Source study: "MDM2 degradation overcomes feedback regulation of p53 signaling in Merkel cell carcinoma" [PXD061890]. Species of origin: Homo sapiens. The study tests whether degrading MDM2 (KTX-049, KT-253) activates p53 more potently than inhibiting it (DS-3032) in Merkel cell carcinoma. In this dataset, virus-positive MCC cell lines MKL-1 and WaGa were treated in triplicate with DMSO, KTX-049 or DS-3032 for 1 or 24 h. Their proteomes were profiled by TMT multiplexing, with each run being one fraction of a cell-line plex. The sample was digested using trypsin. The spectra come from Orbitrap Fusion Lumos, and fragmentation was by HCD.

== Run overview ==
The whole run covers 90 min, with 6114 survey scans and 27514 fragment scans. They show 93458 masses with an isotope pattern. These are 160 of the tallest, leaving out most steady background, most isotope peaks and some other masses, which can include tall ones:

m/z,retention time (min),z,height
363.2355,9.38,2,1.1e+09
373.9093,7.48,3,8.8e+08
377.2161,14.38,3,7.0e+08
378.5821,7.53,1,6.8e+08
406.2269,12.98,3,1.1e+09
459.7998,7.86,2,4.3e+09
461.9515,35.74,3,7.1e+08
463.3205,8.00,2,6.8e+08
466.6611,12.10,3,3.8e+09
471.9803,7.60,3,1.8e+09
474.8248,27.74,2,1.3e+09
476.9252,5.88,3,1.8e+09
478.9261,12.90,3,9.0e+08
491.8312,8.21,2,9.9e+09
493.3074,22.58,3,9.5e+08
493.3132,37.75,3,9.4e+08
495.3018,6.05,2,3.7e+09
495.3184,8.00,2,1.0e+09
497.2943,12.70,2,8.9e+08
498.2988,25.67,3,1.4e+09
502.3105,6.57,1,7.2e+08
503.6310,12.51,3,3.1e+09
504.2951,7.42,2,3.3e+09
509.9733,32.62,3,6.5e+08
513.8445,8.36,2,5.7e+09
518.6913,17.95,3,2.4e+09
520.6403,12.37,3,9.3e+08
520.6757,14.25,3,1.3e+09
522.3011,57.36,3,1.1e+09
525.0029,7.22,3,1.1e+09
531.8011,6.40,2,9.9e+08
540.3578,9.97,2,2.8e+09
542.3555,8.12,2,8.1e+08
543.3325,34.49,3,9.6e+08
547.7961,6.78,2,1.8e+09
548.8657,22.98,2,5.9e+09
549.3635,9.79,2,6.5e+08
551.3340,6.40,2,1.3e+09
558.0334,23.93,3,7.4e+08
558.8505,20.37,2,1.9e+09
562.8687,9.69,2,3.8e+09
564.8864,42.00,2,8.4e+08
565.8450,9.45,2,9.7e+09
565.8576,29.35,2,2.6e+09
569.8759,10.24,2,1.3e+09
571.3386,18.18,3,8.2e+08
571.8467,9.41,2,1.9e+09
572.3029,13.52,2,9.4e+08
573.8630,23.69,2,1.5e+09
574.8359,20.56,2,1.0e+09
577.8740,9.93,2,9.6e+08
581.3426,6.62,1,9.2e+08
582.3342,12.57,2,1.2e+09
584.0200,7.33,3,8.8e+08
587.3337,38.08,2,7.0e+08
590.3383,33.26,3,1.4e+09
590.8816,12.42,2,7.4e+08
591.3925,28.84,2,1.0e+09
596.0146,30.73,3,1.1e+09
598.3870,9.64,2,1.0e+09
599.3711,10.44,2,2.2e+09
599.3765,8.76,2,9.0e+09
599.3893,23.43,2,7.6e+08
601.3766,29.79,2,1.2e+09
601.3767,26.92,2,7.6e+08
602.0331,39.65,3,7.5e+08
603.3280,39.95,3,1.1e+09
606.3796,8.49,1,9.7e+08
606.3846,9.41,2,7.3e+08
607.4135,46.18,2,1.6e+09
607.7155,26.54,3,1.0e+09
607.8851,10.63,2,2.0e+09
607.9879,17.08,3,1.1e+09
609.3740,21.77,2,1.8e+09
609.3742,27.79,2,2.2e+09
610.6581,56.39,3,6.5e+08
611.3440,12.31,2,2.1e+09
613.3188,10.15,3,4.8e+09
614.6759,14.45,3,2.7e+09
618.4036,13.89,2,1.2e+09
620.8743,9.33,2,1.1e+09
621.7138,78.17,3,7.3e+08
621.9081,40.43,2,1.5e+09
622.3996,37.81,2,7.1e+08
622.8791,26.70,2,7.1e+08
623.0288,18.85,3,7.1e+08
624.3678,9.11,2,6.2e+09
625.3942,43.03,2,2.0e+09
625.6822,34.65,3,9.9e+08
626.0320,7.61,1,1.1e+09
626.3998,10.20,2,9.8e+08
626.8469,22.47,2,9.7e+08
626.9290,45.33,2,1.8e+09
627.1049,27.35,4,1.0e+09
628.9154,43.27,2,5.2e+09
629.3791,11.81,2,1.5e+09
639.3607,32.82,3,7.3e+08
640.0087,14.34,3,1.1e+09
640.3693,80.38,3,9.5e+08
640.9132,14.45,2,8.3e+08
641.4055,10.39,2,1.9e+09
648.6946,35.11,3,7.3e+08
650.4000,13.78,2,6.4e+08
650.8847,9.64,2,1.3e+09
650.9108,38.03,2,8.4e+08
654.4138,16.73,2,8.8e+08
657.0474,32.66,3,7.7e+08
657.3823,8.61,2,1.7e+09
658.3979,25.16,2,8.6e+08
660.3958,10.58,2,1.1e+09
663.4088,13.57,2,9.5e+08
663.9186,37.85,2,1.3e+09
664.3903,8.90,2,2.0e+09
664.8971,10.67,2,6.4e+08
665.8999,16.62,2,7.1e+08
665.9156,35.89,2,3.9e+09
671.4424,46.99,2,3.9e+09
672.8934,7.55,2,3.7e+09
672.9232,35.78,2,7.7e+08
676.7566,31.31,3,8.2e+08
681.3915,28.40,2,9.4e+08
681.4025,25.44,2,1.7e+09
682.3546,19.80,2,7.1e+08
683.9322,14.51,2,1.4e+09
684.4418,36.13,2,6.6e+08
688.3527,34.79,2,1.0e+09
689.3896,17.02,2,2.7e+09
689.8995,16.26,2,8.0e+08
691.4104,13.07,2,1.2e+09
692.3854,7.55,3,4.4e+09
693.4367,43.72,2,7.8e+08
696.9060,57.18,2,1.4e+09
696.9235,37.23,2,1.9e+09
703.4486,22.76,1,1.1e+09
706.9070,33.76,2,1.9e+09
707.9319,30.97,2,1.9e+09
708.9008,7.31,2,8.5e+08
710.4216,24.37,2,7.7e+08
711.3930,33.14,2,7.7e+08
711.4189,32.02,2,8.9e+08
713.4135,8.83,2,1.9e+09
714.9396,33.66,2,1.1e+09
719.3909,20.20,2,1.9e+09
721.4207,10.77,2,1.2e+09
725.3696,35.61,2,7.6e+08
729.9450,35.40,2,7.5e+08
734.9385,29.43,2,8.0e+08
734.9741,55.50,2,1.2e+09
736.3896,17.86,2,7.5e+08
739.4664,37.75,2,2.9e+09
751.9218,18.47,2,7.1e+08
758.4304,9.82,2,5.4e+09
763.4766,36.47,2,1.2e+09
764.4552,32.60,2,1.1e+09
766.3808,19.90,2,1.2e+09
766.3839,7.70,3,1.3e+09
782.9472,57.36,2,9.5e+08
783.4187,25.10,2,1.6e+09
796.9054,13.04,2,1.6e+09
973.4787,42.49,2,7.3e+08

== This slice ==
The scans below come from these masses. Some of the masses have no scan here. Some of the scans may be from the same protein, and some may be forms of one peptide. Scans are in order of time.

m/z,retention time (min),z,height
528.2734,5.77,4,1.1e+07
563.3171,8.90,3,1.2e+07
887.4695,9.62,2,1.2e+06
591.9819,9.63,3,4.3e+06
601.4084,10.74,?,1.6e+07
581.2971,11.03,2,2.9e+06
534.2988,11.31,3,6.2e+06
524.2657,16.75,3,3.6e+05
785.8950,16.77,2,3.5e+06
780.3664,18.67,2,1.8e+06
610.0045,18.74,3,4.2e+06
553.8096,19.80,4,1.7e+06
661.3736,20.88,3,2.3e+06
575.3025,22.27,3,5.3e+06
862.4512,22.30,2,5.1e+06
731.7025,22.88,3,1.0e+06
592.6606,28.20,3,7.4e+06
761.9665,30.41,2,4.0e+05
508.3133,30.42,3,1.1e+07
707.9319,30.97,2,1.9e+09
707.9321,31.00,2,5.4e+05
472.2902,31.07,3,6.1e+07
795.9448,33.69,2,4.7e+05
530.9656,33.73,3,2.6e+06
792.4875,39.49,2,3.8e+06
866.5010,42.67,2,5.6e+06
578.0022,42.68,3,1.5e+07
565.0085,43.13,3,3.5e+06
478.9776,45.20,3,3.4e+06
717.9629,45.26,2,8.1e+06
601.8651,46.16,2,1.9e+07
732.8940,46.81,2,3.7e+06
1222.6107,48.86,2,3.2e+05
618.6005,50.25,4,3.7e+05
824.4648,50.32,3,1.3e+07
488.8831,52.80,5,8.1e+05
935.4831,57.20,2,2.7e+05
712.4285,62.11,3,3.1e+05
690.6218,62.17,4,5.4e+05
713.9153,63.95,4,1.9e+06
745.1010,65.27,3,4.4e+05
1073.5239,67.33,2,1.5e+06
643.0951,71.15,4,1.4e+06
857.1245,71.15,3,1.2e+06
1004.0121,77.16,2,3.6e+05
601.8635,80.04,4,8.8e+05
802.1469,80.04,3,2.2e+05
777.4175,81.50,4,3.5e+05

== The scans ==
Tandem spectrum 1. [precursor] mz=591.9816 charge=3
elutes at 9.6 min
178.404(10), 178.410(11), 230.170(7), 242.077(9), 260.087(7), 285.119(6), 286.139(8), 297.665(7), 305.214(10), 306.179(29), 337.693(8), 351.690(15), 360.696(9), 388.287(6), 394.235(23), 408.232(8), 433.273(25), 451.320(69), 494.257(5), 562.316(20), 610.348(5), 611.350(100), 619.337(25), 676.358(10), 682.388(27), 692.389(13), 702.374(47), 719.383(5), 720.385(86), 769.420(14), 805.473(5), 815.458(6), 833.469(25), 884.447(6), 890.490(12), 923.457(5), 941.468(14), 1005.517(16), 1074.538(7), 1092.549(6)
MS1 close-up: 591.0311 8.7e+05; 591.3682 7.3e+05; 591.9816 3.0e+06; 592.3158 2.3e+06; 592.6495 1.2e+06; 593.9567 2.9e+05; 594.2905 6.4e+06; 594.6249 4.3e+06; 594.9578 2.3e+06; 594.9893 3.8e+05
First choice: (+304.21)-QEGTLGDSAC(+57.02)K(+304.21)
Confidence: secure
From: Mitogen-activated protein kinase kinase kinase 4 (MAP3K4, Q9Y6R4)
Explained peaks:
242.077 → internal GDS-H2O
260.087 → internal GDS
286.139 → internal LGD
297.665 → y2-NH3++
305.214 → cleaved tag
306.179 → y2++
433.273 → b1+
451.320 → y1+
562.316 → b2+
611.350 → y2+
619.337 → b3+
682.388 → y3+
692.389 → a4+
702.374 → b4-H2O+
720.385 → b4+
769.420 → y4+
805.473 → a5+
815.458 → b5-H2O+
833.469 → b5+
884.447 → y5+
890.490 → b6+
923.457 → y6-H2O+
941.468 → y6+
1005.517 → b7+
1074.538 → b8-H2O+
1092.549 → b8+

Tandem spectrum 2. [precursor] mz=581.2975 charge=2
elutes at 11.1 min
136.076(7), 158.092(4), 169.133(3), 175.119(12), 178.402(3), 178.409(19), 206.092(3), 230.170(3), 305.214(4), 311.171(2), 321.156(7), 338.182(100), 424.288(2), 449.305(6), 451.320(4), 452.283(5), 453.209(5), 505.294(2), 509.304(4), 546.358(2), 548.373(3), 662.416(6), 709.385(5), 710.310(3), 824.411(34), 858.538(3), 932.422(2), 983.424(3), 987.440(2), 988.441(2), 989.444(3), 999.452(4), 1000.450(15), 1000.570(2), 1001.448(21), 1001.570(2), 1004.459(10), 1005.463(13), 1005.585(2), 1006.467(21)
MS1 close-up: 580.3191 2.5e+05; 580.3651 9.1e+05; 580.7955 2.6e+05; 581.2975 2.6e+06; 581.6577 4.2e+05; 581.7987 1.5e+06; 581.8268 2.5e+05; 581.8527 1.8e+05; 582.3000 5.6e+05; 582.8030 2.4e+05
First choice: (+304.21)-FGAEDYR
Confidence: secure
From: Isoleucine--tRNA ligase, cytoplasmic (IARS1, P41252)
Explained peaks:
136.076 → immonium Y
158.092 → y1-NH3+
175.119 → y1+
305.214 → cleaved tag
321.156 → y2-NH3+
338.182 → y2+
424.288 → a1+
452.283 → b1+
453.209 → y3+
509.304 → b2+
709.385 → b4+
710.310 → y6+
824.411 → b5+

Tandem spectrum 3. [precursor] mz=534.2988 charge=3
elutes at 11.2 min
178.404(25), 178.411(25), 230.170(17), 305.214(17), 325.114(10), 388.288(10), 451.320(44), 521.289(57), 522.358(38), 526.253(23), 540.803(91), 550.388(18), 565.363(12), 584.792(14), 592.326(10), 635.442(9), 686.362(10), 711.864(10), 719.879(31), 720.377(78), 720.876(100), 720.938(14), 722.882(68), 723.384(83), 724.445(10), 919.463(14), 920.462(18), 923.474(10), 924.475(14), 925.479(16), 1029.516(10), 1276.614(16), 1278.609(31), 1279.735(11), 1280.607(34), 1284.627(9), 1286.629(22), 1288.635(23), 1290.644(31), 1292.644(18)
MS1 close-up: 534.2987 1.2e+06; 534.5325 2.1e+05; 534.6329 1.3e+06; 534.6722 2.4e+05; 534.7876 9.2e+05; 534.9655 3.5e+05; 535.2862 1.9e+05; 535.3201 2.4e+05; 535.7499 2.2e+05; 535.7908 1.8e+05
First choice: (+304.21)-TDAPQPDVK(+304.21) + a sodium ion in place of a proton (+21.982 Da) (site open)
Confidence: probable
From: Calnexin (CANX, P27824)
Explained peaks:
305.214 → cleaved tag
451.320 → y1+
521.289 → b2+
540.803 → y7++
550.388 → y2+
592.326 → b3+

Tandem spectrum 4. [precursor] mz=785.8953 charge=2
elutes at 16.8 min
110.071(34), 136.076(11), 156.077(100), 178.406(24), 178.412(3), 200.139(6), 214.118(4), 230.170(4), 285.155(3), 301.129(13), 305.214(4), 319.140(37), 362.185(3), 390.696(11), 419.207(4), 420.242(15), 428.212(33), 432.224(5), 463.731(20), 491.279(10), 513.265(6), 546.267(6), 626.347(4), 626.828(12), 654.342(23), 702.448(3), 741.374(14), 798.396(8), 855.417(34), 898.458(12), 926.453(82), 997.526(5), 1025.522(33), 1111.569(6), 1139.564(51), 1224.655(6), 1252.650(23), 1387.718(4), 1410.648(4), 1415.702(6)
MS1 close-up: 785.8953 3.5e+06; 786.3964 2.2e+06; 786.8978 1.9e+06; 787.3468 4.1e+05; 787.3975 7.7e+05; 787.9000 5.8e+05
First choice: (+304.21)-DAYSGGAVNLYH
Confidence: secure
From: Proteasome subunit beta type-5 (PSMB5, P28074)
Explained peaks:
110.071 → immonium H
136.076 → immonium Y
156.077 → y1+
214.118 → internal VN
285.155 → internal AVN
301.129 → y2-H2O+
305.214 → cleaved tag
319.140 → y2+
420.242 → b1+
432.224 → y3+
491.279 → b2+
546.267 → y4+
626.347 → a3+
654.342 → b3+
741.374 → b4+
798.396 → b5+
855.417 → b6+
898.458 → a7+
926.453 → b7+
997.526 → a8+
1025.522 → b8+
1111.569 → a9+
1139.564 → b9+
1224.655 → a10+
1252.650 → b10+
1387.718 → a11+
1415.702 → b11+

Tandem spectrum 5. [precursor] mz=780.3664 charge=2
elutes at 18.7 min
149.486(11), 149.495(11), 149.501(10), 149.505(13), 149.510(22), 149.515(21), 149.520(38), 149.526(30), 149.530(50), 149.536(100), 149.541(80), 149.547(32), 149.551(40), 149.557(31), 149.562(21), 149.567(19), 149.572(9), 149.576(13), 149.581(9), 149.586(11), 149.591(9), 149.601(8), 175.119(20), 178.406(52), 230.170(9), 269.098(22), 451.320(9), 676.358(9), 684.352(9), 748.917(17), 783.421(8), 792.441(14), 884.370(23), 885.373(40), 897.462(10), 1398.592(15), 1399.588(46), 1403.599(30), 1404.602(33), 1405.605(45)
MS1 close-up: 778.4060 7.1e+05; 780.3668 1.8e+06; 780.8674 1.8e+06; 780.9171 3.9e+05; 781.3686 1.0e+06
First choice: (+304.21)-GGAADC(+57.02)SFWER
Confidence: uncertain
From: Proteasome subunit beta type-5 (PSMB5, P28074), if the peptide is right
Explained peaks:
175.119 → y1+
676.358 → b5+
884.370 → y6+

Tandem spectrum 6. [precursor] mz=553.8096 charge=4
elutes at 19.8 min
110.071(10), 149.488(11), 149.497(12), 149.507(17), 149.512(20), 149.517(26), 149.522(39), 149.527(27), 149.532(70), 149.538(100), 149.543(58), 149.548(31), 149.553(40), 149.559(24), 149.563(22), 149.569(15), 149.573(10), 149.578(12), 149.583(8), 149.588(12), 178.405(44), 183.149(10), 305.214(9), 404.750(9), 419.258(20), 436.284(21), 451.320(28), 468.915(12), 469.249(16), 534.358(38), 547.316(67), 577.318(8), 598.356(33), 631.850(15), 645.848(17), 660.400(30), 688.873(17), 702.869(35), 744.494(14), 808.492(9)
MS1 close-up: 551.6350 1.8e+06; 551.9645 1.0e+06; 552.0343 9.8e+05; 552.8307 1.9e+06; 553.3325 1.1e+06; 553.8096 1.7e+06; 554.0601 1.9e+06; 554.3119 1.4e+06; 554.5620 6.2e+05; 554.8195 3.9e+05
First choice: (+304.21)-NQLLADHGHNPLM(+15.99)K(+304.21)
Confidence: secure
From: Dedicator of cytokinesis protein 9 (DOCK9, Q9BZ29)
Explained peaks:
110.071 → immonium H
305.214 → cleaved tag
404.750 → y4++
419.258 → b1+
451.320 → y1+
468.915 → b10+++
469.249 → b10+++ isotope
534.358 → y2-CH4SO+
547.316 → b2+
577.318 → b8++
598.356 → y2+
645.848 → b9++
660.400 → b3+
702.869 → b10++
744.494 → y4-CH4SO+
808.492 → y4+

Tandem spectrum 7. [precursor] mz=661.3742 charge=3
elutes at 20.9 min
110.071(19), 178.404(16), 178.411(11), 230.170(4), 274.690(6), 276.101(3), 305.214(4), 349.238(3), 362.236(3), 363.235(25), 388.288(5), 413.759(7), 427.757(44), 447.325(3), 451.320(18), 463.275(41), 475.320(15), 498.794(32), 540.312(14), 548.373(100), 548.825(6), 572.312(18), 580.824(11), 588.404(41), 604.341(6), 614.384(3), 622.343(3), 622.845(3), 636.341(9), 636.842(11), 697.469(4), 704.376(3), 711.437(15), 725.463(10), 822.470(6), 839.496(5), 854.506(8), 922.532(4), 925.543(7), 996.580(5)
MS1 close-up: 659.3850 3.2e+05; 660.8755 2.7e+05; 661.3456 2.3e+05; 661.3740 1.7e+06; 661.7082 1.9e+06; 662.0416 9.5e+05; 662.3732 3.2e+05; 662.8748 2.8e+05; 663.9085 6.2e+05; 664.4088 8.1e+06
First choice: (+304.21)-GILHEAAM(+15.99)QYPK(+304.21)
Confidence: secure
From: Dedicator of cytokinesis protein 9 (DOCK9, Q9BZ29)
Explained peaks:
110.071 → immonium H
274.690 → y2++
276.101 → internal M(+15.99)Q
305.214 → cleaved tag
362.236 → b1+
363.235 → b4++
427.757 → b5++
447.325 → a2+
451.320 → y1+
463.275 → b6++
475.320 → b2+
498.794 → b7++
548.373 → y2+
572.312 → b8++
588.404 → b3+
636.341 → b9++
636.842 → b9++ isotope
697.469 → a4+
711.437 → y3+
725.463 → b4+
822.470 → y4-NH3+
839.496 → y4+
854.506 → b5+
922.532 → y5-CH4SO+
925.543 → b6+
996.580 → b7+

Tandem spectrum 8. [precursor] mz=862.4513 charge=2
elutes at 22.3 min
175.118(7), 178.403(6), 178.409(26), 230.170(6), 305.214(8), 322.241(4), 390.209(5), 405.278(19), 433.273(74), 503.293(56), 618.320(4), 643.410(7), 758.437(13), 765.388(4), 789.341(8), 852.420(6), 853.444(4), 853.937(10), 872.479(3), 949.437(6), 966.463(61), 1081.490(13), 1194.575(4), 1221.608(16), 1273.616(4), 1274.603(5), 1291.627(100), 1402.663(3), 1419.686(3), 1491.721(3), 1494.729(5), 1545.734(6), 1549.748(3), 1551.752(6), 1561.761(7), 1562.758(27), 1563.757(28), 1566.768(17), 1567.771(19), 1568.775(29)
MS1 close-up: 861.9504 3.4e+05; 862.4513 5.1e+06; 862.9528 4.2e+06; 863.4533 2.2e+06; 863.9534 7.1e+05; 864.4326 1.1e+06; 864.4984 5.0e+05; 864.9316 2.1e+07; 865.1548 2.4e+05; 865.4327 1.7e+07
First choice: (+304.21)-QPIDNSFDIQSR
Confidence: secure
From: Mitogen-activated protein kinase kinase kinase 4 (MAP3K4, Q9Y6R4)
Explained peaks:
175.118 → y1+
305.214 → cleaved tag
390.209 → y3+
405.278 → a1+
433.273 → b1+
503.293 → y4+
618.320 → y5+
643.410 → b3+
758.437 → b4+
765.388 → y6+
852.420 → y7+
853.444 → prec-H2O++
853.937 → prec-NH3++
872.479 → b5+
949.437 → y8-NH3+
966.463 → y8+
1081.490 → y9+
1194.575 → y10+
1221.608 → b8+
1273.616 → y11-H2O+
1274.603 → y11-NH3+
1291.627 → y11+

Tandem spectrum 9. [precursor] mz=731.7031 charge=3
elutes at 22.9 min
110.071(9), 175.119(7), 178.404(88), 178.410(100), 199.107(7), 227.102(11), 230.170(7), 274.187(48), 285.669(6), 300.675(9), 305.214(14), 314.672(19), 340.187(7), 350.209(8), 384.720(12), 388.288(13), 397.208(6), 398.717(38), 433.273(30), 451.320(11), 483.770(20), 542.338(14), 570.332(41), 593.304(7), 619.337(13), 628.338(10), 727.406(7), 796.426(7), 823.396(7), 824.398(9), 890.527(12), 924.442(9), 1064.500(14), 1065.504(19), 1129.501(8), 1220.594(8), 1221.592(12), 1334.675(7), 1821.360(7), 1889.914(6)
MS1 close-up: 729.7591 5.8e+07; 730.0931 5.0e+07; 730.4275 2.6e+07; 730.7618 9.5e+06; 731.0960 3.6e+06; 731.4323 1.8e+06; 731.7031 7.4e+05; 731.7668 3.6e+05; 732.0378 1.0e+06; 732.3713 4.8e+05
First choice: (+304.21)-QHPELGVGM(+15.99)TTEGFDVR
Confidence: secure
From: Intraflagellar transport protein 70A (IFT70A, Q86WT1)
Explained peaks:
110.071 → immonium H
175.119 → y1+
274.187 → y2+
285.669 → b2++
305.214 → cleaved tag
340.187 → internal PEL
397.208 → internal PELG
398.717 → b4++
433.273 → b1+
483.770 → b6++
542.338 → a2+
570.332 → b2+
593.304 → y5+
796.426 → b4+
823.396 → y7+
924.442 → y8+
1064.500 → y10-CH4SO+
1220.594 → y12-CH4SO+

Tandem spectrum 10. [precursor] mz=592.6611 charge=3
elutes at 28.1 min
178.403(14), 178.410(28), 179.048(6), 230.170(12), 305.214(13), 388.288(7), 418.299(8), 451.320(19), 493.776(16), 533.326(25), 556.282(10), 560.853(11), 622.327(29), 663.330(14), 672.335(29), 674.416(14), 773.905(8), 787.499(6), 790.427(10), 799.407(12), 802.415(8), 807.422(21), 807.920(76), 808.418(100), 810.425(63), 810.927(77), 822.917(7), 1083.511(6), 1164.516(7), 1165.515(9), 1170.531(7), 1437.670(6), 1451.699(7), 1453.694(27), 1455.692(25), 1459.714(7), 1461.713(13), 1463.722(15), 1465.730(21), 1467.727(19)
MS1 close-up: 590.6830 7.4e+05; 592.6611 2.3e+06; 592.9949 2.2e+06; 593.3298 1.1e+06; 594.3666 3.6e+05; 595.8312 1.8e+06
First choice: (+304.21)-LDQEVAEVDK(+304.21), carrying a sodium ion in place of a proton (+21.982 Da) at an undetermined site
Confidence: outside chance
From: Tumor susceptibility gene 101 protein (TSG101, Q99816), if the peptide is right
Explained peaks:
305.214 → cleaved tag
418.299 → b1+
451.320 → y1+
493.776 → y6++
533.326 → b2+
622.327 → y8++
790.427 → b4+
799.407 → y4-NH3+

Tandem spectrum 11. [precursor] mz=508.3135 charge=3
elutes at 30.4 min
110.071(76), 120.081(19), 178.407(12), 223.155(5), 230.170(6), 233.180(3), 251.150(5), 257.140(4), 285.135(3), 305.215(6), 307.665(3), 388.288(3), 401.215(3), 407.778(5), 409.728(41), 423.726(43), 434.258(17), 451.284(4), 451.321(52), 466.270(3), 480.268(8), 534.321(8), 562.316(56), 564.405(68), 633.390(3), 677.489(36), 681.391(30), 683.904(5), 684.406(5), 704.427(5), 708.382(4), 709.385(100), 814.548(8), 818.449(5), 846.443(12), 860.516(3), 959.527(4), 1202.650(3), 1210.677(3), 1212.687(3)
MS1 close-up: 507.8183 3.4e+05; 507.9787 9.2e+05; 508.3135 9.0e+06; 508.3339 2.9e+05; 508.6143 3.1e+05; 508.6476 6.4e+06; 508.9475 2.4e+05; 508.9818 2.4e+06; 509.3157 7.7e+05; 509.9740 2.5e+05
First choice: (+304.21)-EQFHLLK(+304.21)
Confidence: secure
From: Uronyl 2-sulfotransferase (UST, Q9Y2C2)
Explained peaks:
110.071 → immonium H
120.081 → immonium F
223.155 → internal HL-CO
251.150 → internal HL
257.140 → internal FH-CO
285.135 → internal FH
305.215 → cleaved tag
407.778 → y4++
423.726 → b4++
434.258 → b1+
451.321 → y1+
480.268 → b5++
534.321 → a2+
562.316 → b2+
564.405 → y2+
677.489 → y3+
681.391 → a3+
709.385 → b3+
814.548 → y4+
818.449 → a4+
846.443 → b4+
959.527 → b5+

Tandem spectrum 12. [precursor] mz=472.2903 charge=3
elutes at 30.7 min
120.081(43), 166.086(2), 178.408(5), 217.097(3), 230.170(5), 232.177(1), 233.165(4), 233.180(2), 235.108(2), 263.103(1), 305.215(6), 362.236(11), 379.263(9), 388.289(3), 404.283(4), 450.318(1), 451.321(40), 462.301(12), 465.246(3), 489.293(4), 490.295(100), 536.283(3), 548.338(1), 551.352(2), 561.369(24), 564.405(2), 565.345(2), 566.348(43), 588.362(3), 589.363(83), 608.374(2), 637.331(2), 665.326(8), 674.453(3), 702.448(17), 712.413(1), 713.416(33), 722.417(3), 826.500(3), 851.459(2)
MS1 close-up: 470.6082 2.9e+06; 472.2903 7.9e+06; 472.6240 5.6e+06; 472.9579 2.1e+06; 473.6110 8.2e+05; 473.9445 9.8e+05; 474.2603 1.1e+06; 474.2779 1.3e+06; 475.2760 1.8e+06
First choice: (+304.21)-GQVLFDK(+304.21)
Confidence: secure
From: Band 4.1-like protein 3 (EPB41L3, Q9Y2J2) (or a close relative)
Explained peaks:
120.081 → immonium F
235.108 → internal FD-CO
263.103 → internal FD
305.215 → cleaved tag
362.236 → b1+
451.321 → y1+
462.301 → a2+
490.295 → b2+
548.338 → y2-H2O+
561.369 → a3+
566.348 → y2+
589.363 → b3+
674.453 → a4+
702.448 → b4+
713.416 → y3+
826.500 → y4+

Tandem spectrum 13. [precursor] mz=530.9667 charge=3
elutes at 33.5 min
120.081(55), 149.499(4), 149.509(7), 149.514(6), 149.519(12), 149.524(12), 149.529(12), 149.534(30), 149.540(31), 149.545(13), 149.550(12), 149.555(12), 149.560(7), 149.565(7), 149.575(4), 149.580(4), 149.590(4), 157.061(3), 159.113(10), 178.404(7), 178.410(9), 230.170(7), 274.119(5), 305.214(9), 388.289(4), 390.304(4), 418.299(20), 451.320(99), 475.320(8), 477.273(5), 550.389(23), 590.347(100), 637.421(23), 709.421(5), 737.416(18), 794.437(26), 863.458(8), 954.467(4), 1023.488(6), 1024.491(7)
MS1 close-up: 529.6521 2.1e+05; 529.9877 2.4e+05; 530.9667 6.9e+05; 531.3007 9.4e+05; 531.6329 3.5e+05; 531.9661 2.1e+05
First choice: (+304.21)-LGDFGC(+57.02)SVK(+304.21)
Confidence: secure
From: Mitogen-activated protein kinase kinase kinase 4 (MAP3K4, Q9Y6R4)
Explained peaks:
120.081 → immonium F
305.214 → cleaved tag
390.304 → a1+
418.299 → b1+
451.320 → y1+
475.320 → b2+
550.389 → y2+
590.347 → b3+
637.421 → y3+
709.421 → a4+
737.416 → b4+
794.437 → b5+
954.467 → b6+
1023.488 → b7-H2O+
1024.491 → b7-H2O+ isotope

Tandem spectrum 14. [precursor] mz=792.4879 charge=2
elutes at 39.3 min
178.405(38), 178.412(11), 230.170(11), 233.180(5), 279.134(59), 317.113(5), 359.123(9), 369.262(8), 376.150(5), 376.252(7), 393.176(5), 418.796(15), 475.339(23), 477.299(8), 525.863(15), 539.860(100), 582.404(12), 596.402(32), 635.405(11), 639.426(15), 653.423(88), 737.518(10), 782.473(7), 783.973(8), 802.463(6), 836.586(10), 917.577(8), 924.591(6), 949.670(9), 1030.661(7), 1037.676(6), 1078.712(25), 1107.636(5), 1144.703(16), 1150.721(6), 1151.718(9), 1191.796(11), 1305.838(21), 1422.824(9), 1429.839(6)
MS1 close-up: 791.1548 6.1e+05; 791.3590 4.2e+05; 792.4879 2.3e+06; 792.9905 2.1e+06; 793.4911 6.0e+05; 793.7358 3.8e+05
First choice: (+304.21)-K(+304.21)VIEINPY
Confidence: secure
From: Proteasome subunit beta type-5 (PSMB5, P28074) (or a close relative)
Explained peaks:
279.134 → y2+
376.150 → y3-NH3+
393.176 → y3+
539.860 → b4++
596.402 → b5++
653.423 → b6++
737.518 → b1+
783.973 → prec-NH3++
836.586 → b2+
949.670 → b3+
1078.712 → b4+
1191.796 → b5+
1305.838 → b6+

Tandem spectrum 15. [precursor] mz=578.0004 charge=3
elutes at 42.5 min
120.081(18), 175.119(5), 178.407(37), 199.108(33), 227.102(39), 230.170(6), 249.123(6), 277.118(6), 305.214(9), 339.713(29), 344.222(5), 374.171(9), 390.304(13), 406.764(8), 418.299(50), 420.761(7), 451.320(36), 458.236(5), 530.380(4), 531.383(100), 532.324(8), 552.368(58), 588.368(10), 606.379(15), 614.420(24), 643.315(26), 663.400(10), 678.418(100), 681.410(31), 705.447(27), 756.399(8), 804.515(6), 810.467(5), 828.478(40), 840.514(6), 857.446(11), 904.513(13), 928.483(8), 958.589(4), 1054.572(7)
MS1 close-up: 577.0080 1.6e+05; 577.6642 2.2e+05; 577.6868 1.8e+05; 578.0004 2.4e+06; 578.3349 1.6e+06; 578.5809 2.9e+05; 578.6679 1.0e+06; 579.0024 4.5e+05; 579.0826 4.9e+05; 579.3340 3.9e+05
First choice: (+304.21)-VTTVVATLGQGPER
Confidence: secure
From: Glycogen synthase kinase-3 alpha (GSK3A, P49840)
Explained peaks:
175.119 → y1+
305.214 → cleaved tag
458.236 → y4+
588.368 → b3-H2O+
606.379 → b3+
643.315 → y6+
705.447 → b4+
756.399 → y7+
804.515 → b5+
857.446 → y8+
928.483 → y9+
958.589 → b7-H2O+

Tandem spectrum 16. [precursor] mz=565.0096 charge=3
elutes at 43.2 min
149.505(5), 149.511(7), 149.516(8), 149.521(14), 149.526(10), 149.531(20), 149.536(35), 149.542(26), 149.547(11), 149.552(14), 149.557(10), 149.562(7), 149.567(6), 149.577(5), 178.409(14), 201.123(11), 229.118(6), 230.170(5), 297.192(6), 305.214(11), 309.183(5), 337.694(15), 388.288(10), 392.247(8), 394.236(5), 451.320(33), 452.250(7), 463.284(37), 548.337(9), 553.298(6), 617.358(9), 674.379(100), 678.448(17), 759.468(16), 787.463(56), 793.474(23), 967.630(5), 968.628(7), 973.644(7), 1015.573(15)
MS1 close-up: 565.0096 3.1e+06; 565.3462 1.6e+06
First choice: (+304.21)-SAPGGILDLNK(+304.21)
Confidence: secure
From: Transcription factor E2F6 (E2F6, O75461)
Explained peaks:
201.123 → internal LD-CO
229.118 → internal LD
305.214 → cleaved tag
392.247 → b1+
451.320 → y1+
463.284 → b2+
548.337 → y2-NH3+
553.298 → internal PGGILD
617.358 → b4+
674.379 → b5+
678.448 → y3+
759.468 → a6+
787.463 → b6+
793.474 → y4+
1015.573 → b8+

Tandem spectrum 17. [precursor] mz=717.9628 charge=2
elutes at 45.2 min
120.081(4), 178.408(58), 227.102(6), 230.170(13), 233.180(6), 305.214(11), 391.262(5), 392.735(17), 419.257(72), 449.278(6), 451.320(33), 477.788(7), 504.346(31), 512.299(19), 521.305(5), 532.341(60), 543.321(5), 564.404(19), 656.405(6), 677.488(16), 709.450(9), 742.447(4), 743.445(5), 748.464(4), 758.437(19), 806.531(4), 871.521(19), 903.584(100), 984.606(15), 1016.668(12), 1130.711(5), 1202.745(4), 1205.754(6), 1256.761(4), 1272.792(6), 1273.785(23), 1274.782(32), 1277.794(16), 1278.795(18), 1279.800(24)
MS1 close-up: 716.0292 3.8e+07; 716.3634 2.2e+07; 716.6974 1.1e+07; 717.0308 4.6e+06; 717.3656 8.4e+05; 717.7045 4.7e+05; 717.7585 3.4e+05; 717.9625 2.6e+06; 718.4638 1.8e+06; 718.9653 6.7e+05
First choice: (+304.21)-NIPEILK(+304.21)
Confidence: secure
From: Intermembrane lipid transfer protein VPS13C (VPS13C, Q709C8)
Explained peaks:
227.102 → internal PE
305.214 → cleaved tag
391.262 → a1+
419.257 → b1+
451.320 → y1+
504.346 → a2+
532.341 → b2+
564.404 → y2+
677.488 → y3+
709.450 → prec-NH3++
758.437 → b4+
806.531 → y4+
871.521 → b5+
903.584 → y5+
984.606 → b6+
1016.668 → y6+

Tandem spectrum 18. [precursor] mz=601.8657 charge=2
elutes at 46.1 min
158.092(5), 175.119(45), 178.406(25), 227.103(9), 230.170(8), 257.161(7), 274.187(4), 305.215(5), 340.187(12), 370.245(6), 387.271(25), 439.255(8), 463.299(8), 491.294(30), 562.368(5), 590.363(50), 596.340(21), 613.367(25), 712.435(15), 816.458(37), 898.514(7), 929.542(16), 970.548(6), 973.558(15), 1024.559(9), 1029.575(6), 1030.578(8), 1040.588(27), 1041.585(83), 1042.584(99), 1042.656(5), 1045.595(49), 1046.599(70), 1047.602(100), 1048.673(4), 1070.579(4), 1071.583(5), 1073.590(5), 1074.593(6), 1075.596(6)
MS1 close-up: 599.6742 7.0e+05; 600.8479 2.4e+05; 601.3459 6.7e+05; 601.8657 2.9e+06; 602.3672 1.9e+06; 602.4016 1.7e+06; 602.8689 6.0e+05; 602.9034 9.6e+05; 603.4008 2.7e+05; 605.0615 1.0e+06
First choice: (+304.21)-WVPELVR
Confidence: secure
From: Isoleucine--tRNA ligase, cytoplasmic (IARS1, P41252)
Explained peaks:
158.092 → y1-NH3+
175.119 → y1+
257.161 → y2-NH3+
274.187 → y2+
305.215 → cleaved tag
340.187 → internal PEL
370.245 → y3-NH3+
387.271 → y3+
439.255 → internal VPEL
463.299 → a1+
491.294 → b1+
562.368 → a2+
590.363 → b2+
596.340 → y5-NH3+
613.367 → y5+
712.435 → y6+
816.458 → b4+
929.542 → b5+

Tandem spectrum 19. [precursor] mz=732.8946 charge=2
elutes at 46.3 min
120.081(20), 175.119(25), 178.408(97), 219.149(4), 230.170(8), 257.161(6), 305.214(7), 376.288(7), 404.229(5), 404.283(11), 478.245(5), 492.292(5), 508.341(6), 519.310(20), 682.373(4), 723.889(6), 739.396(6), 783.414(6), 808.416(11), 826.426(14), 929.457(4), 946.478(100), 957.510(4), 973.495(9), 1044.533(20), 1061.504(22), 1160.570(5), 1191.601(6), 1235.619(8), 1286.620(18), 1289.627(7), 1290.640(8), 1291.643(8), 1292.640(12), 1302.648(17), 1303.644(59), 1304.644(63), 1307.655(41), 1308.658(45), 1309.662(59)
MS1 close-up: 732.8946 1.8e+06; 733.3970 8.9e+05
First choice: (+304.21)-VDYGSFAFVR
Confidence: secure
From: Mitogen-activated protein kinase kinase kinase 4 (MAP3K4, Q9Y6R4)
Explained peaks:
120.081 → immonium F
175.119 → y1+
257.161 → y2-NH3+
305.214 → cleaved tag
376.288 → a1+
404.229 → y3-NH3+
404.283 → b1+
492.292 → y4+
519.310 → b2+
682.373 → b3+
723.889 → prec-H2O++
739.396 → b4+
783.414 → y7+
808.416 → b5-H2O+
826.426 → b5+
929.457 → y8-NH3+
946.478 → y8+
973.495 → b6+
1044.533 → b7+
1061.504 → y9+
1191.601 → b8+

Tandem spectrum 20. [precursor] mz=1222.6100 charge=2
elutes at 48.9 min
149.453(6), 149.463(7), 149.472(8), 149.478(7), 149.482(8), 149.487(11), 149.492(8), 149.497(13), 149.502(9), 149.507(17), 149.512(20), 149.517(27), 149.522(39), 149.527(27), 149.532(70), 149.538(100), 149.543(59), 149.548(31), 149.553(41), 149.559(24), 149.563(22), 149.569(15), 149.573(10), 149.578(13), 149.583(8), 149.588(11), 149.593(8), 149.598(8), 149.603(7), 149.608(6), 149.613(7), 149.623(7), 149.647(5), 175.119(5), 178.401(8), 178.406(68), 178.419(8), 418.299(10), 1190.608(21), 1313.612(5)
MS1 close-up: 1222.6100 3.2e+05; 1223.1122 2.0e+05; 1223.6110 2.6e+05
First choice: (+304.21)-ISGATFSVGSGSVYAYGVM(+15.99)DR
Confidence: uncertain
From: Proteasome subunit beta type-5 (PSMB5, P28074), if the peptide is right
Explained peaks:
175.119 → y1+
418.299 → b1+
1190.608 → prec-CH4SO++
1313.612 → y13-CH4SO+

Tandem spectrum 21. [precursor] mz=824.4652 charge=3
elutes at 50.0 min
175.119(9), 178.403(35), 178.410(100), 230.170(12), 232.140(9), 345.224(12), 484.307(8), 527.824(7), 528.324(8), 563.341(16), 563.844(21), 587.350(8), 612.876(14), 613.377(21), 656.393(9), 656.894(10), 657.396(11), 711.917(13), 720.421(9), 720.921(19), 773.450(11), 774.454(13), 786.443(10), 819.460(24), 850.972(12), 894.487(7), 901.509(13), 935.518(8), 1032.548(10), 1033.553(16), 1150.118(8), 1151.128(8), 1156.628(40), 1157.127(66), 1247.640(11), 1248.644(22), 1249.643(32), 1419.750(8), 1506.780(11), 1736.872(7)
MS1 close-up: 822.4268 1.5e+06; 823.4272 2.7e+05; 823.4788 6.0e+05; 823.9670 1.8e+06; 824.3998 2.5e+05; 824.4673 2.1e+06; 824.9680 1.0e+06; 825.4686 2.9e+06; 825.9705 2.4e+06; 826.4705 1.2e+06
First choice: (+304.21)-K(+304.21)TESAVSQMQSVIELGR
Confidence: secure
From: Isoleucine--tRNA ligase, cytoplasmic (IARS1, P41252)
Explained peaks:
175.119 → y1+
232.140 → y2+
345.224 → y3+
484.307 → b3++
527.824 → b4++
528.324 → b4++ isotope
563.341 → b5++
563.844 → b5++ isotope
587.350 → y5+
612.876 → b6++
656.393 → b7++
656.894 → b7++ isotope
657.396 → b7++ 2nd isotope
720.421 → b8++
773.450 → y7+
901.509 → y8+
1032.548 → y9+
1247.640 → y11+

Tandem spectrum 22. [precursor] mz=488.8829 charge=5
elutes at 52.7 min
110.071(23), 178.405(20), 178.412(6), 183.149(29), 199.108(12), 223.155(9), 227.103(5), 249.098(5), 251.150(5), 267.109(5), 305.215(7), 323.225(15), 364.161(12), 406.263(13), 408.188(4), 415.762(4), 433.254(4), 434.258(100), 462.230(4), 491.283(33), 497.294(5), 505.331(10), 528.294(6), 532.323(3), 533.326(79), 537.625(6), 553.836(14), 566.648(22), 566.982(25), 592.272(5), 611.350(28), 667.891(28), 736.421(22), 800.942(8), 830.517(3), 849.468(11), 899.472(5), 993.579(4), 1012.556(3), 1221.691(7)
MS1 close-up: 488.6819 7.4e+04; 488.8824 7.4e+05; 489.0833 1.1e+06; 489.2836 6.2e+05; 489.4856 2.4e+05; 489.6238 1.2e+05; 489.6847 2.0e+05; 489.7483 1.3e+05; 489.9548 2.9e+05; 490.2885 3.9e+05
First choice: no reliable match

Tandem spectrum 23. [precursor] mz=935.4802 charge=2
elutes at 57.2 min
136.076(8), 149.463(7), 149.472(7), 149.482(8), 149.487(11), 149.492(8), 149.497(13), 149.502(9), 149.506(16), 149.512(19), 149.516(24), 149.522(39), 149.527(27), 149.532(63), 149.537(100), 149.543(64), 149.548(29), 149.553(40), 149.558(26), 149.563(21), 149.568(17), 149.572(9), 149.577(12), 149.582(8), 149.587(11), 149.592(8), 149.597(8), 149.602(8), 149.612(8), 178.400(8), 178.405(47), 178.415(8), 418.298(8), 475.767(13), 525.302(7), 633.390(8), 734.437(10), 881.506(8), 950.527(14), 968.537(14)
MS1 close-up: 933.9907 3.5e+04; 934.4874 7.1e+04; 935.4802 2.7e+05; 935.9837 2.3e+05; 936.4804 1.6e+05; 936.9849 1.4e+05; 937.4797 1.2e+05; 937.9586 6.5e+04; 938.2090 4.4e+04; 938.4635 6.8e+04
First choice: (+304.21)-ISGATFSVGSGSVYAY
Confidence: favoured
From: Proteasome subunit beta type-5 (PSMB5, P28074), if the peptide is right
Explained peaks:
136.076 → immonium Y
418.298 → b1+
633.390 → b4+
734.437 → b5+
881.506 → b6+
950.527 → b7-H2O+
968.537 → b7+

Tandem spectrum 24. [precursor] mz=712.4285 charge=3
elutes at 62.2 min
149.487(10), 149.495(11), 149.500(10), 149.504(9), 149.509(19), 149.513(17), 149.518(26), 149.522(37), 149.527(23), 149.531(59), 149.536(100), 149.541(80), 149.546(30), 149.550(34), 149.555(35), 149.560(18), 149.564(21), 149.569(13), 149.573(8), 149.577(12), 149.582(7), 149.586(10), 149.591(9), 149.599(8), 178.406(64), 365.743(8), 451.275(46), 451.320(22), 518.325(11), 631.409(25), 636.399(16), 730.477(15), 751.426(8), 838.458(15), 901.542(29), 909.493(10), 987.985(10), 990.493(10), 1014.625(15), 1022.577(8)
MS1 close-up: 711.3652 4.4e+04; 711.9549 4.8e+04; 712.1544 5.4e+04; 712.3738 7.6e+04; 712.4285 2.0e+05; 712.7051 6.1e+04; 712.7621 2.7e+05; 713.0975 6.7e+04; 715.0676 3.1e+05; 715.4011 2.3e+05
First choice: (+304.21)-NVIVNGLVLASDGQK(+304.21)
Confidence: secure
From: Isoleucine--tRNA ligase, cytoplasmic (IARS1, P41252)
Explained peaks:
451.320 → y1+
518.325 → b2+
631.409 → b3+
636.399 → y3+
730.477 → b4+
751.426 → y4+
838.458 → y5+
901.542 → b6+
909.493 → y6+
1014.625 → b7+
1022.577 → y7+

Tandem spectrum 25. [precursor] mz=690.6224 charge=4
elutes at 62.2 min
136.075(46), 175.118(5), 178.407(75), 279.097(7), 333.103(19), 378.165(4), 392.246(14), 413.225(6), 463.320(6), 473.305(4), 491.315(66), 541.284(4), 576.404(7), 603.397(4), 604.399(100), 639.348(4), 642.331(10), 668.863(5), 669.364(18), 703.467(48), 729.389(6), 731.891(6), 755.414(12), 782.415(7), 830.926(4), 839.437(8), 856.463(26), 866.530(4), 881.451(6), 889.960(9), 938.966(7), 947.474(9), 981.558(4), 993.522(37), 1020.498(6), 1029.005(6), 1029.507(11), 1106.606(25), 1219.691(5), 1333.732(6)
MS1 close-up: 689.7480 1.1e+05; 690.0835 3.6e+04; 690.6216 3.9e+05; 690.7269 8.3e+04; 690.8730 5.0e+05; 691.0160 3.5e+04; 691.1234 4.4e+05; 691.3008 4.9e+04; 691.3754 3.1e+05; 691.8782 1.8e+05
First choice: (+304.21)-SVIVYDTNTENILHTLTQHTR
Confidence: secure
From: WD repeat, SAM and U-box domain-containing protein 1 (WDSUB1, Q8N9V3)
Explained peaks:
136.075 → immonium Y
175.118 → y1+
279.097 → internal YD
378.165 → internal VYD
392.246 → b1+
413.225 → y3+
463.320 → a2+
473.305 → b2-H2O+
491.315 → b2+
541.284 → y4+
576.404 → a3+
604.399 → b3+
642.331 → y5+
703.467 → b4+
731.891 → y12++
755.414 → y6+
782.415 → y13++
830.926 → y14-NH3++
839.437 → y14++
856.463 → y7+
866.530 → b5+
881.451 → y15-NH3++
889.960 → y15++
938.966 → y16-NH3++
947.474 → y16++
981.558 → b6+
993.522 → y8+
1020.498 → y17-NH3++
1029.005 → y17++
1029.507 → y17++ isotope
1106.606 → y9+
1219.691 → y10+
1333.732 → y11+

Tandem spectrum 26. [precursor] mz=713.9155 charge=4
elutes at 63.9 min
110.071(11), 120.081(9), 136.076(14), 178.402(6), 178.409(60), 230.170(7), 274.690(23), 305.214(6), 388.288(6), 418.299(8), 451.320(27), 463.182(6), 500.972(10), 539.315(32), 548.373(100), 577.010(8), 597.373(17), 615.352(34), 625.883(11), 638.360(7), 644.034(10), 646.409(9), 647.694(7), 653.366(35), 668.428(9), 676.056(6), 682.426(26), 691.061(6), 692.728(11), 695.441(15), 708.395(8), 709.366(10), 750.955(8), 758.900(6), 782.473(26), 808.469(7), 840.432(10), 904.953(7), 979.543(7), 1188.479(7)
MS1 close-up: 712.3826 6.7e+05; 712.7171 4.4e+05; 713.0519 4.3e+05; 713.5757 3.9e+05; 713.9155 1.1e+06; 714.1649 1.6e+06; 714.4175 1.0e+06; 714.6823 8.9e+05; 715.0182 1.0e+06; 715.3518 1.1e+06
First choice: (+304.21)-IIDK(+304.21)N(+0.98)GIHDLDNISFPK(+304.21)
Confidence: secure
From: Proteasome subunit beta type-2 (PSMB2, P49721)
Explained peaks:
110.071 → immonium H
120.081 → immonium F
274.690 → y2++
305.214 → cleaved tag
418.299 → b1+
451.320 → y1+
500.972 → b8+++
539.315 → b9+++
548.373 → y2+
577.010 → b10+++
597.373 → b5++
615.352 → b11+++
625.883 → b6++
646.409 → b3+
653.366 → b12+++
682.426 → b7++
691.061 → b13+++
695.441 → y3+
750.955 → b8++
782.473 → y4+
808.469 → b9++
979.543 → b12++

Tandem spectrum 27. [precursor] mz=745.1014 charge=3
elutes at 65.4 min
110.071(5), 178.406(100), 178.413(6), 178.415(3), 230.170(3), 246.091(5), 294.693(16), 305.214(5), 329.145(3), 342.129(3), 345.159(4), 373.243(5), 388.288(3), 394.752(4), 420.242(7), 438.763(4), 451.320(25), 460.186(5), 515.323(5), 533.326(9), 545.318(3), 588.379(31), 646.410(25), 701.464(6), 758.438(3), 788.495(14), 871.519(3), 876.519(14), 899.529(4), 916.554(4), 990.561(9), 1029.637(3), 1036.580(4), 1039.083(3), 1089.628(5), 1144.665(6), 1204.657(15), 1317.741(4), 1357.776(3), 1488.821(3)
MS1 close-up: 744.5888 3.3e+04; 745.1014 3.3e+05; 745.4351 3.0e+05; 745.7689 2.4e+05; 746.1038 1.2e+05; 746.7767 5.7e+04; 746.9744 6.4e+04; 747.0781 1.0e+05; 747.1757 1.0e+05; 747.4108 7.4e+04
First choice: (+304.21)-DIIVMNVDLQSIHK(+304.21)
Confidence: secure
From: Intermembrane lipid transfer protein VPS13C (VPS13C, Q709C8)
Explained peaks:
110.071 → immonium H
246.091 → internal MN
294.693 → y2++
305.214 → cleaved tag
329.145 → internal NVD
345.159 → internal VMN
394.752 → y4++
420.242 → b1+
451.320 → y1+
460.186 → internal MNVD
515.323 → y6++
533.326 → b2+
588.379 → y2+
646.410 → b3+
701.464 → y3+
788.495 → y4+
876.519 → b5+
899.529 → y5-NH3+
916.554 → y5+
990.561 → b6+
1029.637 → y6+
1089.628 → b7+
1144.665 → y7+
1204.657 → b8+
1317.741 → b9+
1357.776 → y9+
1488.821 → y10+

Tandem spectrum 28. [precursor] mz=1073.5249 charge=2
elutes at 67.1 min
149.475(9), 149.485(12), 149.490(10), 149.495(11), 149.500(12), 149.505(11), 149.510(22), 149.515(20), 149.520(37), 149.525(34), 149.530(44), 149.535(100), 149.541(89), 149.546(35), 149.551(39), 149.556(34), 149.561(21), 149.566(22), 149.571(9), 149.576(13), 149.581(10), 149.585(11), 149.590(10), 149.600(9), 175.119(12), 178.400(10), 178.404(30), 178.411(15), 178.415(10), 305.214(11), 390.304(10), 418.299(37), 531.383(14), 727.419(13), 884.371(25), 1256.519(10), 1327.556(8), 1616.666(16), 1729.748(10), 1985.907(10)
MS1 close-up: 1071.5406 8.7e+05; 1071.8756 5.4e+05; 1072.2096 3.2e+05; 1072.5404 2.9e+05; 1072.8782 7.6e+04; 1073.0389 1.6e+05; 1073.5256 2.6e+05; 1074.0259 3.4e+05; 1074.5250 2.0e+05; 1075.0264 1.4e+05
First choice: (+304.21)-LLGTMAGGAADC(+57.02)SFWER
Confidence: favoured
From: Proteasome subunit beta type-5 (PSMB5, P28074), if the peptide is right
Explained peaks:
175.119 → y1+
305.214 → cleaved tag
390.304 → a1+
418.299 → b1+
531.383 → b2+
884.371 → y6+

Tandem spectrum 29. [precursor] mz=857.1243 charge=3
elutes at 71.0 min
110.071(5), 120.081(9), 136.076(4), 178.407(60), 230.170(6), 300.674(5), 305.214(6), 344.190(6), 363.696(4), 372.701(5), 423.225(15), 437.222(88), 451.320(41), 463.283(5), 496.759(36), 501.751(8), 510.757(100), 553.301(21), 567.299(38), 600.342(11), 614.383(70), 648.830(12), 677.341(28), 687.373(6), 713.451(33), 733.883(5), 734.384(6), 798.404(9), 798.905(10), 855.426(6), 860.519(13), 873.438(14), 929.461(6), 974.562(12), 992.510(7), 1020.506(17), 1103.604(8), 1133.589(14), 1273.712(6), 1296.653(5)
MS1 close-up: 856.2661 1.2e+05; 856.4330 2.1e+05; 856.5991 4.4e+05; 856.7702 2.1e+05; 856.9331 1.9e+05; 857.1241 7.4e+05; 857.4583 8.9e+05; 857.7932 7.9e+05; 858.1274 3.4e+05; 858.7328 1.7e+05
First choice: (+304.21)-GTHSGEFIYGLENFVYK(+304.21)
Confidence: secure
From: Intermembrane lipid transfer protein VPS13C (VPS13C, Q709C8)
Explained peaks:
110.071 → immonium H
120.081 → immonium F
136.076 → immonium Y
300.674 → b3++
305.214 → cleaved tag
344.190 → b4++
363.696 → b5-H2O++
372.701 → b5++
437.222 → b6++
451.320 → y1+
463.283 → b2+
501.751 → b7-H2O++
510.757 → b7++
567.299 → b8++
600.342 → b3+
614.383 → y2+
648.830 → b9++
677.341 → b10++
687.373 → b4+
713.451 → y3+
733.883 → b11++
734.384 → b11++ isotope
798.404 → b12++
798.905 → b12++ isotope
855.426 → b13++
860.519 → y4+
873.438 → b6+
974.562 → y5+
992.510 → a7+
1020.506 → b7+
1103.604 → y6+
1133.589 → b8+
1273.712 → y8+
1296.653 → b9+

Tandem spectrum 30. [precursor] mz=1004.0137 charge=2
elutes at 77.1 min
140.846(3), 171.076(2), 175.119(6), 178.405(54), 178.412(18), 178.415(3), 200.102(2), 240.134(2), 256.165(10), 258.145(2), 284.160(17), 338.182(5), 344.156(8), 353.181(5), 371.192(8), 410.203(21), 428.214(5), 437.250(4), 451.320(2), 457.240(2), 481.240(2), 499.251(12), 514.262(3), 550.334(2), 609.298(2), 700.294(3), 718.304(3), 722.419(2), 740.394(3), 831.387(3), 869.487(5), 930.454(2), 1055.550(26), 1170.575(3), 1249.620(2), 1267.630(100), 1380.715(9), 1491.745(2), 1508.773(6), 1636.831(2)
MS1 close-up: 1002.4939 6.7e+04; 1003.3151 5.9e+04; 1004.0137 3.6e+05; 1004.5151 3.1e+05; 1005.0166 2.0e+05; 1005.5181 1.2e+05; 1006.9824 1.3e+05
First choice: (+42.01)-AGLSGAQIPDGEFTALVYR
Confidence: secure
From: Intraflagellar transport protein 70A (IFT70A, Q86WT1)
Explained peaks:
171.076 → b2+
175.119 → y1+
200.102 → internal AQ
240.134 → internal GLS-H2O
256.165 → a3+
258.145 → internal GLS
284.160 → b3+
338.182 → y2+
344.156 → internal SGAQ
353.181 → b4-H2O+
371.192 → b4+
410.203 → b5-H2O+
428.214 → b5+
437.250 → y3+
481.240 → b6-H2O+
499.251 → b6+
550.334 → y4+
609.298 → b7-H2O+
722.419 → y6+
740.394 → b8+
869.487 → y7+
1055.550 → y9+
1170.575 → y10+
1249.620 → y11-H2O+
1267.630 → y11+
1380.715 → y12+
1491.745 → y13-NH3+
1508.773 → y13+
1636.831 → y15+

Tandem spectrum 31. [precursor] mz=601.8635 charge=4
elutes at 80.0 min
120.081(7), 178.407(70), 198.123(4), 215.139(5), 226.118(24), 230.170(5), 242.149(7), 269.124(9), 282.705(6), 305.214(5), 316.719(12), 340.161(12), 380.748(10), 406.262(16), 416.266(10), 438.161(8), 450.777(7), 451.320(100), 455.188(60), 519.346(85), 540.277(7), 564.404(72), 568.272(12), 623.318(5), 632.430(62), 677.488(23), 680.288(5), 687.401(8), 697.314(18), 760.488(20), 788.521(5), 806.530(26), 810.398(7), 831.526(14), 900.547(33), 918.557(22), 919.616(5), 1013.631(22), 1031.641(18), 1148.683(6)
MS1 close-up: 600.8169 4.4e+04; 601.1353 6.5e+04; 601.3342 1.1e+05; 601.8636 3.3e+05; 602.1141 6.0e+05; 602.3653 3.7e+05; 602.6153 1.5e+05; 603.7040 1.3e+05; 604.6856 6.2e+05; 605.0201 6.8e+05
First choice: (+304.21)-TILQASLPQNDIEILK(+304.21)
Confidence: secure
From: Intermembrane lipid transfer protein VPS13C (VPS13C, Q709C8)
Explained peaks:
198.123 → internal PQ-CO
226.118 → internal PQ
242.149 → internal LQ
282.705 → y2++
305.214 → cleaved tag
340.161 → internal PQN
406.262 → b1+
451.320 → y1+
455.188 → internal PQND
519.346 → b2+
564.404 → y2+
568.272 → internal PQNDI
632.430 → b3+
677.488 → y3+
687.401 → y9++
697.314 → internal PQNDIE
760.488 → b4+
788.521 → y4-H2O+
806.530 → y4+
831.526 → b5+
900.547 → b6-H2O+
918.557 → b6+
919.616 → y5+
1013.631 → b7-H2O+
1031.641 → b7+
1148.683 → y7+

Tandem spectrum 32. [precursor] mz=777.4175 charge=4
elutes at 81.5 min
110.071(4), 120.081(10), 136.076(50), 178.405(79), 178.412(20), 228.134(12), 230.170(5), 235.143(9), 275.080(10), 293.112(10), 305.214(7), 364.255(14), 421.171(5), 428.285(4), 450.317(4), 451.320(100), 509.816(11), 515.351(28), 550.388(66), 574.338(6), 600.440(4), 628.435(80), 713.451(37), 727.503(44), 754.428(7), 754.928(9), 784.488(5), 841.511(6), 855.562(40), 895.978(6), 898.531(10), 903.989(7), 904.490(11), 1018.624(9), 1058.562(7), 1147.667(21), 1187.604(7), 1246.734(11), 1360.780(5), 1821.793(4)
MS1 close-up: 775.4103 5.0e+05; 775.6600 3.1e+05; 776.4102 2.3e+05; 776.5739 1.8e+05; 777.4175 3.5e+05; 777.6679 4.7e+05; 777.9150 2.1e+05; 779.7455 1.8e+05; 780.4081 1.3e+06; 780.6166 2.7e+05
First choice: (+304.21)-PLIVQYEVNFQNGIEC(+57.02)GGAYVK(+304.21)
Confidence: secure
From: Calnexin (CANX, P27824)
Explained peaks:
120.081 → immonium F
136.076 → immonium Y
228.134 → internal VQ
275.080 → internal C(+57.02)GG
293.112 → internal YE
305.214 → cleaved tag
421.171 → internal QYE
451.320 → y1+
515.351 → b2+
550.388 → y2+
600.440 → a3+
628.435 → b3+
713.451 → y3+
727.503 → b4+
784.488 → y4+
841.511 → y5+
855.562 → b5+
898.531 → y6+
1018.624 → b6+
1058.562 → y7+
1147.667 → b7+
1187.604 → y8+
1246.734 → b8+
1360.780 → b9+

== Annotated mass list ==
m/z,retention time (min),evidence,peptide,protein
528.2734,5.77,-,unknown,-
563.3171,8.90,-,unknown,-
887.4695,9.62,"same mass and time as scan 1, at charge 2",(+304.21)-QEGTLGDSAC(+57.02)K(+304.21),MAP3K4
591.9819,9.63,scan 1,(+304.21)-QEGTLGDSAC(+57.02)K(+304.21),MAP3K4
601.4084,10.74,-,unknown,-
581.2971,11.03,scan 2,(+304.21)-FGAEDYR,IARS1
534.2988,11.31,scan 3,"(+304.21)-TDAPQPDVK(+304.21) and a sodium ion in place of a proton (+21.982 Da), position not fixed by the fragments",CANX
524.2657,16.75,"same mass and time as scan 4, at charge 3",(+304.21)-DAYSGGAVNLYH,PSMB5
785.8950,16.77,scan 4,(+304.21)-DAYSGGAVNLYH,PSMB5
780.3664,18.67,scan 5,(+304.21)-GGAADC(+57.02)SFWER (only a guess),"PSMB5, if the peptide is right"
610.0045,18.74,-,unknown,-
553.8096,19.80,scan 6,(+304.21)-NQLLADHGHNPLM(+15.99)K(+304.21),DOCK9
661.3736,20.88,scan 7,(+304.21)-GILHEAAM(+15.99)QYPK(+304.21),DOCK9
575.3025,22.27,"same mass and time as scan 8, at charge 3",(+304.21)-QPIDNSFDIQSR,MAP3K4
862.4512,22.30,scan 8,(+304.21)-QPIDNSFDIQSR,MAP3K4
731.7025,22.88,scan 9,(+304.21)-QHPELGVGM(+15.99)TTEGFDVR,IFT70A
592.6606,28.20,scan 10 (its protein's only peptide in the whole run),"(+304.21)-LDQEVAEVDK(+304.21) plus a sodium ion in place of a proton (+21.982 Da), site not determined (only a guess)","TSG101, if the peptide is right (rests on one peptide)"
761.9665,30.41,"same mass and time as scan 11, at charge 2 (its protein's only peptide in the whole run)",(+304.21)-EQFHLLK(+304.21),UST (rests on one peptide)
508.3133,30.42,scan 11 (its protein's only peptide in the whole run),(+304.21)-EQFHLLK(+304.21),UST (rests on one peptide)
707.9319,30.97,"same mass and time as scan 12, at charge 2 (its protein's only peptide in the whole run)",(+304.21)-GQVLFDK(+304.21),EPB41L3 (or a close relative) (rests on one peptide)
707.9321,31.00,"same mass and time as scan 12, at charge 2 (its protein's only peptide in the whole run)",(+304.21)-GQVLFDK(+304.21),EPB41L3 (or a close relative) (rests on one peptide)
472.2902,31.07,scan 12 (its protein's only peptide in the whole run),(+304.21)-GQVLFDK(+304.21),EPB41L3 (or a close relative) (rests on one peptide)
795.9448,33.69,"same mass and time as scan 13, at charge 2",(+304.21)-LGDFGC(+57.02)SVK(+304.21),MAP3K4
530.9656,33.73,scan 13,(+304.21)-LGDFGC(+57.02)SVK(+304.21),MAP3K4
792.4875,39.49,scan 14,(+304.21)-K(+304.21)VIEINPY,PSMB5 (or a close relative)
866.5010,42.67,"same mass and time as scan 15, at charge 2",(+304.21)-VTTVVATLGQGPER,GSK3A
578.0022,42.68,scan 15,(+304.21)-VTTVVATLGQGPER,GSK3A
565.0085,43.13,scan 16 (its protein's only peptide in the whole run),(+304.21)-SAPGGILDLNK(+304.21),E2F6 (rests on one peptide)
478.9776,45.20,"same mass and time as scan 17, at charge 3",(+304.21)-NIPEILK(+304.21),VPS13C
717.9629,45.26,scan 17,(+304.21)-NIPEILK(+304.21),VPS13C
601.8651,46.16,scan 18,(+304.21)-WVPELVR,IARS1
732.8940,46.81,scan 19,(+304.21)-VDYGSFAFVR,MAP3K4
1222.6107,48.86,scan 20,(+304.21)-ISGATFSVGSGSVYAYGVM(+15.99)DR (uncertain),"PSMB5, if the peptide is right"
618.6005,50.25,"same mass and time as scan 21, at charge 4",(+304.21)-K(+304.21)TESAVSQMQSVIELGR,IARS1
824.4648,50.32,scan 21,(+304.21)-K(+304.21)TESAVSQMQSVIELGR,IARS1
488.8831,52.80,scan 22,unknown,-
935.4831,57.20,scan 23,(+304.21)-ISGATFSVGSGSVYAY (uncertain),"PSMB5, if the peptide is right"
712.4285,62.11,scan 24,(+304.21)-NVIVNGLVLASDGQK(+304.21),IARS1
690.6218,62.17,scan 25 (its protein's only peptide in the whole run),(+304.21)-SVIVYDTNTENILHTLTQHTR,WDSUB1 (rests on one peptide)
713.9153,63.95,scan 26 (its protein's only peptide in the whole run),(+304.21)-IIDK(+304.21)N(+0.98)GIHDLDNISFPK(+304.21),PSMB2 (rests on one peptide)
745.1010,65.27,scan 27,(+304.21)-DIIVMNVDLQSIHK(+304.21),VPS13C
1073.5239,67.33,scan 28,(+304.21)-LLGTMAGGAADC(+57.02)SFWER (uncertain),"PSMB5, if the peptide is right"
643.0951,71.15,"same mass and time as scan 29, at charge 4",(+304.21)-GTHSGEFIYGLENFVYK(+304.21),VPS13C
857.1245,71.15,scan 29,(+304.21)-GTHSGEFIYGLENFVYK(+304.21),VPS13C
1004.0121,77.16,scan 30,(+42.01)-AGLSGAQIPDGEFTALVYR,IFT70A
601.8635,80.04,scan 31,(+304.21)-TILQASLPQNDIEILK(+304.21),VPS13C
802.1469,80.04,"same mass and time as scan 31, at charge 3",(+304.21)-TILQASLPQNDIEILK(+304.21),VPS13C
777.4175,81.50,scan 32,(+304.21)-PLIVQYEVNFQNGIEC(+57.02)GGAYVK(+304.21),CANX

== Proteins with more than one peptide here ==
- Scans 1, 8, 13 and 19: 4 peptides of Mitogen-activated protein kinase kinase kinase 4 (MAP3K4, Q9Y6R4). These scans cover residues 52-62, 303-312, 476-487 and 1479-1487 of its 1608 residues.
- Scans 2, 18, 21 and 24: 4 peptides of Isoleucine--tRNA ligase, cytoplasmic (IARS1, P41252). These scans cover residues 328-334, 435-441, 586-600 and 817-833 of its 1262 residues.
- Scans 3 and 32: 2 peptides of Calnexin (CANX, P27824). These scans cover residues 145-166 and 517-525 of its 592 residues.
- Scans 4 and 14: 2 peptides of Proteasome subunit beta type-5 (PSMB5, P28074). These scans cover residues 92-99 and 226-237 of its 263 residues. 1 of the peptides could also come from a close relative. Scans 5, 20, 23 and 28 may belong here too.
- Scans 6 and 7: 2 peptides of Dedicator of cytokinesis protein 9 (DOCK9, Q9BZ29). These scans cover residues 449-460 and 1417-1430 of its 2069 residues.
- Scans 9 and 30: 2 peptides of Intraflagellar transport protein 70A (IFT70A, Q86WT1). These scans cover residues 2-20 and 221-237 of its 665 residues.
- Scans 17, 27, 29 and 31: 4 peptides of Intermembrane lipid transfer protein VPS13C (VPS13C, Q709C8). These scans cover residues 129-145, 548-554, 1646-1659 and 1819-1834 of its 3753 residues.